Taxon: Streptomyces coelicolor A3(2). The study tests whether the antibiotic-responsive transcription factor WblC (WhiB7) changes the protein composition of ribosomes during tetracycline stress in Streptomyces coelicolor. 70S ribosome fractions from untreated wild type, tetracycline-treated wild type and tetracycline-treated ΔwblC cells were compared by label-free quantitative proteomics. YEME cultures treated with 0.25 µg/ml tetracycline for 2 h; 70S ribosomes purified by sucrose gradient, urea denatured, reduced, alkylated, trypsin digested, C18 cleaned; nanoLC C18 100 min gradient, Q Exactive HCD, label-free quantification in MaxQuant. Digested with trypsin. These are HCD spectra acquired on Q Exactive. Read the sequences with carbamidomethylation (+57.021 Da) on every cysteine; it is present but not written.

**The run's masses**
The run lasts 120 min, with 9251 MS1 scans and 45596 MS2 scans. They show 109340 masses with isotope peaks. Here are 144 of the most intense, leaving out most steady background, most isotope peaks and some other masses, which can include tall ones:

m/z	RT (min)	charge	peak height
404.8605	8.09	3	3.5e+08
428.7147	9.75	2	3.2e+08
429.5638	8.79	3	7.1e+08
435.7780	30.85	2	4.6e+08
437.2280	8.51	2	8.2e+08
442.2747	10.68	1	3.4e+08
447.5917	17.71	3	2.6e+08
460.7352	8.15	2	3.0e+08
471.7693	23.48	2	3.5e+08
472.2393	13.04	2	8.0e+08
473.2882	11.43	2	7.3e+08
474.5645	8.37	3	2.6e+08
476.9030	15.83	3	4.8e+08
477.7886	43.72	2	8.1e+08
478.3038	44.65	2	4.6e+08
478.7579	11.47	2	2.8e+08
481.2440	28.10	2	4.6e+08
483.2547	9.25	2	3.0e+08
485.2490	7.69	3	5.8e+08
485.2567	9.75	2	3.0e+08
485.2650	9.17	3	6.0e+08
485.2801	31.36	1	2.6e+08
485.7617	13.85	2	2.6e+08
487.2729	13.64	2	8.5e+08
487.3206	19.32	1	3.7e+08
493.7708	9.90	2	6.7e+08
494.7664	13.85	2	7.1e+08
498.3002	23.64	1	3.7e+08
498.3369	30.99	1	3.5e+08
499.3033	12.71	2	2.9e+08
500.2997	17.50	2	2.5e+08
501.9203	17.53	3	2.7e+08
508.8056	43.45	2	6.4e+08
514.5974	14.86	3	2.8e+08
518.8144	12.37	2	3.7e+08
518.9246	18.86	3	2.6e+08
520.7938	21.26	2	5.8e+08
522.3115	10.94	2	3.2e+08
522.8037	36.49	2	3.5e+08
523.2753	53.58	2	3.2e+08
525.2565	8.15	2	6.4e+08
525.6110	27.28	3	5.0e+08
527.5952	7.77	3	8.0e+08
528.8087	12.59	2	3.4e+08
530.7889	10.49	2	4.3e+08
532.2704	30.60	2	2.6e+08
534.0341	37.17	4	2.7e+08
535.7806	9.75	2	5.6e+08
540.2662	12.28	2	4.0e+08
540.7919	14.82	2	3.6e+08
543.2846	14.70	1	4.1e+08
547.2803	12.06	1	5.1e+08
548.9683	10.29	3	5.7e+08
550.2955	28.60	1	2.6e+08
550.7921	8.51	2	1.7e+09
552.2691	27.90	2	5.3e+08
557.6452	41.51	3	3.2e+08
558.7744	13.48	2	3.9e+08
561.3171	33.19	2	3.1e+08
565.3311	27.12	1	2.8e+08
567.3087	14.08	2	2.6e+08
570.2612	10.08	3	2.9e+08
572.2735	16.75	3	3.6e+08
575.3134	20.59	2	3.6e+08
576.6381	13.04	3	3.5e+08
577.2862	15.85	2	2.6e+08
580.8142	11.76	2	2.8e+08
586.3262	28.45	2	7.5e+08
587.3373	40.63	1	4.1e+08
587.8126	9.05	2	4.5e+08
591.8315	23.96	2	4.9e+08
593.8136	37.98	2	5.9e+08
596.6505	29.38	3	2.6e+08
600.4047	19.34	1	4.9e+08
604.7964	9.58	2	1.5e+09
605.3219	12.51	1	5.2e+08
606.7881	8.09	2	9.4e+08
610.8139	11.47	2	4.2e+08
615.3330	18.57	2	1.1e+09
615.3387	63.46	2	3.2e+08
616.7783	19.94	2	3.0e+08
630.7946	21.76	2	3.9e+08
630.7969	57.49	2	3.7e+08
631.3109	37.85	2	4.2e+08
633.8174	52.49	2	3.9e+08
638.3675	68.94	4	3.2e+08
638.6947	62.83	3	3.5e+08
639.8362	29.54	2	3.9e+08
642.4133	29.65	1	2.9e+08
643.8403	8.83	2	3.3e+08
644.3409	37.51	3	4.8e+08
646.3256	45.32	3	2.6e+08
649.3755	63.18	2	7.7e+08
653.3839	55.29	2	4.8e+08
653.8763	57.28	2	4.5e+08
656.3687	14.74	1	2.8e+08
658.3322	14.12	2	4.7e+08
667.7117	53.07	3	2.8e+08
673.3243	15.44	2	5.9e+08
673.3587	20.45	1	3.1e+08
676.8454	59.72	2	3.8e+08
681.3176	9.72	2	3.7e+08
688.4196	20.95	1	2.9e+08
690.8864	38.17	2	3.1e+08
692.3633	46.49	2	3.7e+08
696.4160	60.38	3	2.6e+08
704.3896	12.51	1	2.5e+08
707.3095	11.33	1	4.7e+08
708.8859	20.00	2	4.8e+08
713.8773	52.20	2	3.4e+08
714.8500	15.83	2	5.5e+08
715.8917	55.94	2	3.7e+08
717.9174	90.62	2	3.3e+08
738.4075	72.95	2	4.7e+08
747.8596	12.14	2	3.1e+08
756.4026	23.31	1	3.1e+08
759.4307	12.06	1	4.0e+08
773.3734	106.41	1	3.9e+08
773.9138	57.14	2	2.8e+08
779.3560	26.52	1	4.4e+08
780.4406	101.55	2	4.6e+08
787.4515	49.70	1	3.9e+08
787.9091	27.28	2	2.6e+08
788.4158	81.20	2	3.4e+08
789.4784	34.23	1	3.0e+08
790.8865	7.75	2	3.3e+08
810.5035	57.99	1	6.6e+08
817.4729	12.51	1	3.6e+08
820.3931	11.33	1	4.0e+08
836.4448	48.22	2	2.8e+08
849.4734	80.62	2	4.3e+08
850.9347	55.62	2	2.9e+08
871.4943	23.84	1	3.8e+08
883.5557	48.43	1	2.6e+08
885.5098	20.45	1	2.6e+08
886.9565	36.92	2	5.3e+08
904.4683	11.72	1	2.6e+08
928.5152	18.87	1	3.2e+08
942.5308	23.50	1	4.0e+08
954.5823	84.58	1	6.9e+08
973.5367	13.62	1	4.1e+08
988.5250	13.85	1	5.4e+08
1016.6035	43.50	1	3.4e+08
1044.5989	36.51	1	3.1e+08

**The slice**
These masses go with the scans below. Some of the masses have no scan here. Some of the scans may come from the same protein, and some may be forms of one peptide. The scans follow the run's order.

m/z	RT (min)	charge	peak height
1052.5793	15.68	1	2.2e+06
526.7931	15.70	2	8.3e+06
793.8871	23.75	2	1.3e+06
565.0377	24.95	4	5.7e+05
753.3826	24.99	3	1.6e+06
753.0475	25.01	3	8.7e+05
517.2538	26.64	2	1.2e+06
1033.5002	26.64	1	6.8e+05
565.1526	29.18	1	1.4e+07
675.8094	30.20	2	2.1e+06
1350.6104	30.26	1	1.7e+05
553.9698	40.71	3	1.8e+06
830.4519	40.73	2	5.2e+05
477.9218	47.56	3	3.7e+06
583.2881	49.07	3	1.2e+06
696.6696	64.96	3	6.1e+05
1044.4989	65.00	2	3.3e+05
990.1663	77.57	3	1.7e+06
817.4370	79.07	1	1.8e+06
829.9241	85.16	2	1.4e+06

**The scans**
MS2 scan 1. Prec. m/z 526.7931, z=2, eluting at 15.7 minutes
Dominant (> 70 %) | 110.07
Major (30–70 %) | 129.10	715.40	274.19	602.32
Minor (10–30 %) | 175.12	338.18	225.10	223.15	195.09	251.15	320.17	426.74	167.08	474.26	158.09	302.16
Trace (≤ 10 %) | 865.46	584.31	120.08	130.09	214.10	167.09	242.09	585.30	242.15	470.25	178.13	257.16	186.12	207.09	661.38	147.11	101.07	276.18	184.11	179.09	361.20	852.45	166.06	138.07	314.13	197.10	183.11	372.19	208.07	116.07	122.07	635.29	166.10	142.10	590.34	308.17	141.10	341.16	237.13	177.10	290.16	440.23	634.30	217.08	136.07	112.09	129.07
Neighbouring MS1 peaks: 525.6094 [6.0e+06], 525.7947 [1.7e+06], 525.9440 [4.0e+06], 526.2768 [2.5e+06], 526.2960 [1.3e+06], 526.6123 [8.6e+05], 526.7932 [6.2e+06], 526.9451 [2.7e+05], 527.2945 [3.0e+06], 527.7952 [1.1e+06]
Proposed peptide: LSHLQAEVR
Conf.: very high
From: Peptide chain release factor 2 (prfB, Q53915)
Peaks accounted for: 175.12 is y1 | 274.19 is y2 | 474.26 is y4 | 602.32 is y5 | 715.40 is y6 | 852.45 is y7 | 426.74 is y7(2+) | 470.25 is y8(2+) | 338.18 is b3 | 158.09 is y1-NH3 | 257.16 is y2-NH3 | 584.31 is y5-H2O | 585.30 is y5-NH3 | 183.11 is b2-H2O | 320.17 is b3-H2O | 197.10 is int SH-CO | 207.09 is int SH-H2O | 223.15 is int HL-CO | 225.10 is int SH | 242.15 is int LQ | 251.15 is int HL | 101.07 is imm Q | 110.07 is imm H | 112.09 is imm R-NH3

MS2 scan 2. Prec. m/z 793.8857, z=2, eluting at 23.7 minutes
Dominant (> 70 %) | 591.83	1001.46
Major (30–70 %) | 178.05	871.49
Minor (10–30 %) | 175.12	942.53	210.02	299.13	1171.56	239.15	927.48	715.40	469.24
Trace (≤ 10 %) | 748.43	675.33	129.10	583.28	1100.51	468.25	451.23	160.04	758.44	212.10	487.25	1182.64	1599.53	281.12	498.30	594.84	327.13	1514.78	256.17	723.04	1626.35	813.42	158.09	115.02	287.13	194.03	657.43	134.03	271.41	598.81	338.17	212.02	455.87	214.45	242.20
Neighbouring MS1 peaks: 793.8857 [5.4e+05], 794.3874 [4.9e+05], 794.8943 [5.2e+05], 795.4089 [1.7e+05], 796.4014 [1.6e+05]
Proposed peptide: SGATVAVPNDTVNEGR
Conf.: high
From: Lipoprotein (SCO1557, Q9L1C5)
Peaks accounted for: 175.12 is y1 | 675.33 is y6 | 1001.46 is y9 | 1100.51 is y10 | 1171.56 is y11 | 487.25 is b6 | 158.09 is y1-NH3 | 299.13 is b4-H2O | 469.24 is b6-H2O | 327.13 is int PND

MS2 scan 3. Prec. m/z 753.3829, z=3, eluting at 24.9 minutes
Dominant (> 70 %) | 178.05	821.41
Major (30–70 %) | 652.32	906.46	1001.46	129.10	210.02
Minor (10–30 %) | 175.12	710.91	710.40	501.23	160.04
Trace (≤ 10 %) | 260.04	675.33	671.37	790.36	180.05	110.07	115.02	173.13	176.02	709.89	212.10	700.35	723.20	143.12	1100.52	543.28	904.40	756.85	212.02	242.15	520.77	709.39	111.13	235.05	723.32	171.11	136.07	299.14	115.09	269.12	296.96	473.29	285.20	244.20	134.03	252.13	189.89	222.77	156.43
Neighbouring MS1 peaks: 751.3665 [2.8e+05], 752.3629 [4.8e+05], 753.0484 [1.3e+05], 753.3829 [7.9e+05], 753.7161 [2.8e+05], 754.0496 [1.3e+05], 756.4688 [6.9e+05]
Proposed peptide: KADDLKSGATVAVPNDTVNEGR selected as M+1
Conf.: high
From: Lipoprotein (SCO1557, Q9L1C5)
Peaks accounted for: 175.12 is y1 | 675.33 is y6 | 790.36 is y7 | 904.40 is y8 | 1001.46 is y9 | 501.23 is y9(2+) | 1100.52 is y10 | 543.28 is b5 | 671.37 is b6

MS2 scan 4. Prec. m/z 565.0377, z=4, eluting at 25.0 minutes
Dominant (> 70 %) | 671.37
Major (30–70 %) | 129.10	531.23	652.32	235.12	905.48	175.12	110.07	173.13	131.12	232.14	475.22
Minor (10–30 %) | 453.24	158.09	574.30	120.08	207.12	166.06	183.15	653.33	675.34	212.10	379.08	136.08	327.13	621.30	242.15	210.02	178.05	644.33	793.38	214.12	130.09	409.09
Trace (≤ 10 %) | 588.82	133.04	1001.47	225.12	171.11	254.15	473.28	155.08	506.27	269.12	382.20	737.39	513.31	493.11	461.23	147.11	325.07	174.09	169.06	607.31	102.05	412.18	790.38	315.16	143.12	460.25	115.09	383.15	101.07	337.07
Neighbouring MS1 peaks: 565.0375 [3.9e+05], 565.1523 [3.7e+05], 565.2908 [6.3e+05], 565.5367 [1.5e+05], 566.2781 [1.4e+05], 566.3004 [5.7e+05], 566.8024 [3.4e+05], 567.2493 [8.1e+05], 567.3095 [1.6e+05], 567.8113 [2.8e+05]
Relative to scan 2, the neutral mass is about 670.36 Da heavier. Shared peaks include that scan's y1, y6 and y9.
Proposed peptide: KADDLKSGATVAVPNDTVNEGR
Conf.: high
From: Lipoprotein (SCO1557, Q9L1C5)
Peaks accounted for: 175.12 is y1 | 232.14 is y2 | 475.22 is y4 | 574.30 is y5 | 675.34 is y6 | 1001.47 is y9 | 315.16 is b3 | 671.37 is b6 | 158.09 is y1-NH3 | 905.48 is y18-H2O(2+) | 412.18 is b4-H2O | 327.13 is int PND | 382.20 is int AVPN | 102.05 is imm E

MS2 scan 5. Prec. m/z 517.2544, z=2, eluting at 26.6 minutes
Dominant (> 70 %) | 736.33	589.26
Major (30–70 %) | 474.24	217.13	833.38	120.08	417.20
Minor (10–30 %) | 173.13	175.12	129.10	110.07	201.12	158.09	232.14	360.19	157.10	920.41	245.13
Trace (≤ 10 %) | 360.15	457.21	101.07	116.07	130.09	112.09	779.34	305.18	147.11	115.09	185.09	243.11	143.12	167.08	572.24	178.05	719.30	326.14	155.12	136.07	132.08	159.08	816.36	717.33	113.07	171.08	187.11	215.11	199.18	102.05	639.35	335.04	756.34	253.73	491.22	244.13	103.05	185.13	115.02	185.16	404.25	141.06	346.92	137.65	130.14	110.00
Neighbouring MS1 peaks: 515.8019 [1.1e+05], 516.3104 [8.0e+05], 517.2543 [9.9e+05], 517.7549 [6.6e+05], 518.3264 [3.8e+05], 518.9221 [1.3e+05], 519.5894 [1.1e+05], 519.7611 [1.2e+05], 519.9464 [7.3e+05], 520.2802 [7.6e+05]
Proposed peptide: ISPFDNQGR
Conf.: very high
From: Peptide chain release factor 2 (prfB, Q53915)
Peaks accounted for: 175.12 is y1 | 232.14 is y2 | 360.19 is y3 | 474.24 is y4 | 589.26 is y5 | 736.33 is y6 | 833.38 is y7 | 417.20 is y7(2+) | 920.41 is y8 | 201.12 is b2 | 158.09 is y1-NH3 | 215.11 is y2-NH3 | 457.21 is y4-NH3 | 572.24 is y5-NH3 | 719.30 is y6-NH3 | 360.15 is y6-NH3(2+) | 816.36 is y7-NH3 | 173.13 is a2 | 157.10 is int SP-CO | 167.08 is int SP-H2O | 185.09 is int SP | 217.13 is int PF-CO | 243.11 is int NQ | 245.13 is int PF | 101.07 is imm Q | 112.09 is imm R-NH3 | 120.08 is imm F

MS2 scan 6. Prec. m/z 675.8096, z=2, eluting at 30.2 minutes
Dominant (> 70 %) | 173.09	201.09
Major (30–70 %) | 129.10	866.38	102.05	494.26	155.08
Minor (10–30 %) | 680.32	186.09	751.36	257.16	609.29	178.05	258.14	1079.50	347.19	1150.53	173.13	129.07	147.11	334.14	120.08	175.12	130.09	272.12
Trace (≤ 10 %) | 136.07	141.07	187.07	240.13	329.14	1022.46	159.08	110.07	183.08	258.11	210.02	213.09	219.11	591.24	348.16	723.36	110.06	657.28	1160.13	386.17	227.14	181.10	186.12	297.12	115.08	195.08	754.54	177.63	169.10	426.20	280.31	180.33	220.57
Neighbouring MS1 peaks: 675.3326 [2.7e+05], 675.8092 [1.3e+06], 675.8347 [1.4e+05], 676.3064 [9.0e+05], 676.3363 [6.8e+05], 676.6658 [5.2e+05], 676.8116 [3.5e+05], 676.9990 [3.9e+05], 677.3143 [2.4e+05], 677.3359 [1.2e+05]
Proposed peptide: AEAGGVDAADFAEK
Conf.: very high
From: Peptide chain release factor 2 (prfB, Q53915)
Peaks accounted for: 147.11 is y1 | 347.19 is y3 | 494.26 is y4 | 609.29 is y5 | 680.32 is y6 | 751.36 is y7 | 866.38 is y8 | 1022.46 is y10 | 1079.50 is y11 | 1150.53 is y12 | 201.09 is b2 | 272.12 is b3 | 329.14 is b4 | 386.17 is b5 | 129.10 is y1-H2O | 130.09 is y1-NH3 | 258.14 is y2-H2O | 183.08 is b2-H2O | 173.09 is a2 | 129.07 is int AG | 159.08 is int DA-CO | 186.09 is int AGG | 187.07 is int DA | 219.11 is int FA | 258.11 is int EAG | 334.14 is int ADF | 348.16 is int FAE | 102.05 is imm E | 120.08 is imm F

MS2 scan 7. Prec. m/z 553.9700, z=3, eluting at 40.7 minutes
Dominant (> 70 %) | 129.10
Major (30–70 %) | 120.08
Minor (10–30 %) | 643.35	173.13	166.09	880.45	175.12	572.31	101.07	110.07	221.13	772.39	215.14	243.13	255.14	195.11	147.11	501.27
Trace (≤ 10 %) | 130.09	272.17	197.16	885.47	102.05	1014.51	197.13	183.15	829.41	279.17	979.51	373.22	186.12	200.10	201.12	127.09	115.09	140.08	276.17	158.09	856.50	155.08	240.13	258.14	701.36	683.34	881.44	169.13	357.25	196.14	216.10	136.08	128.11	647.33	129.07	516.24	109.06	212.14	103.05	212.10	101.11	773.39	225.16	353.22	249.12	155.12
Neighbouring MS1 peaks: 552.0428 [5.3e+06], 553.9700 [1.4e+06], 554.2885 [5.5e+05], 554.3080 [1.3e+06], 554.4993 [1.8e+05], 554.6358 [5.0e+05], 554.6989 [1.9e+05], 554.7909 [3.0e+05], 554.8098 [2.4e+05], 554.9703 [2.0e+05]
Proposed peptide: KLEFKELEAAQTPR
Conf.: very high
From: Lipoprotein (SCO1557, Q9L1C5)
Peaks accounted for: 175.12 is y1 | 272.17 is y2 | 373.22 is y3 | 501.27 is y4 | 572.31 is y5 | 643.35 is y6 | 772.39 is y7 | 885.47 is y8 | 1014.51 is y9 | 158.09 is y1-NH3 | 255.14 is y2-NH3 | 701.36 is y12-NH3(2+) | 225.16 is b2-NH3 | 353.22 is b3-H2O | 101.11 is a1 | 101.07 is imm Q | 102.05 is imm E | 120.08 is imm F

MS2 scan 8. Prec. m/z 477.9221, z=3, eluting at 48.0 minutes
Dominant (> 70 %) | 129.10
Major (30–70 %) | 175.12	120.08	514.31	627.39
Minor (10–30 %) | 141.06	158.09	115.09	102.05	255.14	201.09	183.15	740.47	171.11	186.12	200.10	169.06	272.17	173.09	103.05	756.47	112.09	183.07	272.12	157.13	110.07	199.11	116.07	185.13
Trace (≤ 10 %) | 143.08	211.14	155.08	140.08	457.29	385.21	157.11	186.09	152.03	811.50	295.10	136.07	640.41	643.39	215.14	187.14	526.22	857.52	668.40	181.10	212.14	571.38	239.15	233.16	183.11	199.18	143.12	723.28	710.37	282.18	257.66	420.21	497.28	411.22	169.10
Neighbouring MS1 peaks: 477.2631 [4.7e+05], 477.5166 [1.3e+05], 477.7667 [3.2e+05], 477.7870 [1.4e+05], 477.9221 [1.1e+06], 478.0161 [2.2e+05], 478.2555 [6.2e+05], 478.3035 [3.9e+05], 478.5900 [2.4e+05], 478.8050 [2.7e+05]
Proposed peptide: KAAKPQFMGAEPR selected as M+1
Conf.: very low
From: LysM domain-containing protein (SCO4247, Q9L0P4), if the peptide is right
Peaks accounted for: 175.12 is y1 | 272.17 is y2 | 157.11 is y1-H2O | 158.09 is y1-NH3 | 255.14 is y2-NH3 | 183.11 is b2-NH3 | 102.05 is imm E | 112.09 is imm R-NH3 | 120.08 is imm F

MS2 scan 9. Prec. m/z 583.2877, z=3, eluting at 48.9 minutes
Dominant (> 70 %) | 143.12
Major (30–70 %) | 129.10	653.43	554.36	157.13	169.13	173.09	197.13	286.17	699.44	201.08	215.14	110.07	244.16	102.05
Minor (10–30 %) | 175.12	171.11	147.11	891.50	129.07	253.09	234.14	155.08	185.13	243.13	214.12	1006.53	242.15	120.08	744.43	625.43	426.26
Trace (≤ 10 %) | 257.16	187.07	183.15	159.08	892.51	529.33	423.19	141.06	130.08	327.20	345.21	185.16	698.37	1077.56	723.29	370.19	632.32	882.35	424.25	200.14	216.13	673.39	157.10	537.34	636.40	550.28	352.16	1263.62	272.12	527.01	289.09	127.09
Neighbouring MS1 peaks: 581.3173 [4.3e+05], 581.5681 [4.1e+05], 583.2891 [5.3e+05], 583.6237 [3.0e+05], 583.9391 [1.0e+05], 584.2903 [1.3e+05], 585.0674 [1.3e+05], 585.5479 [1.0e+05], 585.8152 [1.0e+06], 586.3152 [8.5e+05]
Relative to scan 6, the neutral mass is about 397.24 Da heavier. Recurring here: scan 6's b2 and b3. Shifted by that mass: scan 6's y3 to 744.43 (y6 here), y4 to 891.50 (y7 here), y5 to 1006.53 (y8 here), y6 to 1077.56 (y9 here), y8 to 1263.62 (y11 here).
Proposed peptide: AEAGGVDAADFAEKLQR
Conf.: very high
From: Peptide chain release factor 2 (prfB, Q53915)
Peaks accounted for: 175.12 is y1 | 673.39 is y5 | 744.43 is y6 | 891.50 is y7 | 1006.53 is y8 | 1077.56 is y9 | 1263.62 is y11 | 632.32 is y11(2+) | 201.08 is b2 | 272.12 is b3 | 173.09 is a2 | 102.05 is imm E | 120.08 is imm F

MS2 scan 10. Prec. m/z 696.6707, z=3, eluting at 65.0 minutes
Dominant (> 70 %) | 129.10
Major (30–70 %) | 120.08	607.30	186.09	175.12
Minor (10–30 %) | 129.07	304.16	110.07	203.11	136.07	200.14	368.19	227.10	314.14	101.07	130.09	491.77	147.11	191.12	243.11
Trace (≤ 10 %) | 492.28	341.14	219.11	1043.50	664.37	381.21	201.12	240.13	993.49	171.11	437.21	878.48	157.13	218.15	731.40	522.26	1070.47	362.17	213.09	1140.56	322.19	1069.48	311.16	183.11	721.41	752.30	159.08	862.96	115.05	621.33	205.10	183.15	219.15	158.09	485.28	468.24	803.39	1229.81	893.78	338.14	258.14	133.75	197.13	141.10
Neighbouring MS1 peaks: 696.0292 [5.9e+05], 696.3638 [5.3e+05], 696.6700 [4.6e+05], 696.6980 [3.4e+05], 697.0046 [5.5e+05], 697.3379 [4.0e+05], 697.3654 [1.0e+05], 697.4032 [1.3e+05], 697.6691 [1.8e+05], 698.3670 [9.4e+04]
Proposed peptide: AGGQVAFVDAEHALDPEYAK
Conf.: high
From: Protein RecA (recA, O50487)
Peaks accounted for: 147.11 is y1 | 218.15 is y2 | 381.21 is y3 | 607.30 is y5 | 304.16 is y5(2+) | 1043.50 is y9 | 522.26 is y9(2+) | 129.07 is b2 | 186.09 is b3 | 314.14 is b4 | 129.10 is y1-H2O | 130.09 is y1-NH3 | 200.14 is y2-H2O | 201.12 is y2-NH3 | 101.07 is a2 | 158.09 is a3 | 115.05 is int GG | 171.11 is int VA | 191.12 is int AF-CO | 213.09 is int DP | 219.11 is int AF | 227.10 is int PE | 243.11 is int GGQ | 322.19 is int HAL | 338.14 is int AEH | 362.17 is int FVD | 437.21 is int HALD | 110.07 is imm H | 120.08 is imm F | 136.07 is imm Y

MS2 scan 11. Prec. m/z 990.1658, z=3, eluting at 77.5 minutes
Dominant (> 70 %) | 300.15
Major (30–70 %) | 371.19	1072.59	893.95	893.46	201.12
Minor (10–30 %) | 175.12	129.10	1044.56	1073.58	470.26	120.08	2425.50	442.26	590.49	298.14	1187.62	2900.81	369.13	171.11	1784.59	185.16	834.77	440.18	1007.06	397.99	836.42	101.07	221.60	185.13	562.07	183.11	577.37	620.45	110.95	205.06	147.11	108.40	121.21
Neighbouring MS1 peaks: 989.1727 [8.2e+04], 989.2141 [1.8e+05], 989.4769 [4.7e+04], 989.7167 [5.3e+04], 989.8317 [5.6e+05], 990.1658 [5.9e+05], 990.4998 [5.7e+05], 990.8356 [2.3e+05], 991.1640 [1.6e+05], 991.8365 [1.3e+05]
Proposed peptide: ADIAVLEEQAAAPSLWDDPEAAQKITSK selected as M+1
Conf.: high
From: Peptide chain release factor 2 (prfB, Q53915)
Peaks accounted for: 147.11 is y1 | 1072.59 is y10 | 1187.62 is y11 | 300.15 is b3 | 371.19 is b4 | 470.26 is b5 | 129.10 is y1-H2O | 442.26 is a5 | 298.14 is int PEA | 101.07 is imm Q

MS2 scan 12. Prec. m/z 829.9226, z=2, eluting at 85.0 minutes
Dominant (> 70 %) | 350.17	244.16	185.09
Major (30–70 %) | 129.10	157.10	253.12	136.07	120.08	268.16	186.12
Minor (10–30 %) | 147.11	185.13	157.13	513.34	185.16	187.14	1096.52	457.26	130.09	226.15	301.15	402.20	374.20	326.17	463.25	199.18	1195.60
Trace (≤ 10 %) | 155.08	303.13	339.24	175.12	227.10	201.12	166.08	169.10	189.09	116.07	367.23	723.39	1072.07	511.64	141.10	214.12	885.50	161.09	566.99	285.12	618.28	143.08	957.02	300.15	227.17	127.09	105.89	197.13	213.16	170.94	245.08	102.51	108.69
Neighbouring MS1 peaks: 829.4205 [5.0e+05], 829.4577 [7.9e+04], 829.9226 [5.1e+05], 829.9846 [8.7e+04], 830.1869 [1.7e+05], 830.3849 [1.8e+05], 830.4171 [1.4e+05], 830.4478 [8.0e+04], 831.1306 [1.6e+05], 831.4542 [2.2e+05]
Proposed peptide: KFIEDTYAGAVLPSF selected as M+1
Conf.: moderate
From: Lipoprotein (SCO1557, Q9L1C5), if the peptide is right
Peaks accounted for: 166.08 is y1 | 253.12 is y2 | 350.17 is y3 | 463.25 is y4 | 1096.52 is b10 | 1195.60 is b11 | 120.08 is imm F | 136.07 is imm Y

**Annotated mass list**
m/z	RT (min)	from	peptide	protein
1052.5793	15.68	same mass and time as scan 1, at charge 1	LSHLQAEVR	prfB
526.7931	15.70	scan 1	LSHLQAEVR	prfB
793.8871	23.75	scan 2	SGATVAVPNDTVNEGR	Lipoprotein (Q9L1C5)
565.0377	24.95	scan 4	KADDLKSGATVAVPNDTVNEGR	Lipoprotein (Q9L1C5)
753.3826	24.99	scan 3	KADDLKSGATVAVPNDTVNEGR selected as M+1	Lipoprotein (Q9L1C5)
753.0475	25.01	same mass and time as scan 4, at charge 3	KADDLKSGATVAVPNDTVNEGR	Lipoprotein (Q9L1C5)
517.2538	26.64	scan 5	ISPFDNQGR	prfB
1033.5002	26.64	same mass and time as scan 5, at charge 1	ISPFDNQGR	prfB
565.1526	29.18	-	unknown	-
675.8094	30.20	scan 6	AEAGGVDAADFAEK	prfB
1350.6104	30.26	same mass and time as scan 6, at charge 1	AEAGGVDAADFAEK	prfB
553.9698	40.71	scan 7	KLEFKELEAAQTPR	Lipoprotein (Q9L1C5)
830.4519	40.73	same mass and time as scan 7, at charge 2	KLEFKELEAAQTPR	Lipoprotein (Q9L1C5)
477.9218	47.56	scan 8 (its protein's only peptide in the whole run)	KAAKPQFMGAEPR selected as M+1 (only a guess)	LysM domain-containing protein (Q9L0P4), if the peptide is right (rests on one peptide)
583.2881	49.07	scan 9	AEAGGVDAADFAEKLQR	prfB
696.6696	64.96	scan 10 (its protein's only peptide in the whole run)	AGGQVAFVDAEHALDPEYAK	recA (rests on one peptide)
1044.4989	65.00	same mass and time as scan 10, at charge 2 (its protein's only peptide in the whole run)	AGGQVAFVDAEHALDPEYAK	recA (rests on one peptide)
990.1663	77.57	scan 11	ADIAVLEEQAAAPSLWDDPEAAQKITSK selected as M+1	prfB
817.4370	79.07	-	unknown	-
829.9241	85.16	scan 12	KFIEDTYAGAVLPSF selected as M+1 (uncertain)	Lipoprotein (Q9L1C5), if the peptide is right

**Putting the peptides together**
- Scans 1, 5, 6, 9 and 11: 5 peptides of Peptide chain release factor 2 (prfB, Q53915). These scans cover residues 31-67, 133-149 and 203-211 of its 368 residues.
- Scans 2, 3, 4 and 7: 3 peptides of Lipoprotein (SCO1557, Q9L1C5). These scans cover residues 128-149 and 181-194 of its 275 residues. Scan 12 may belong here too.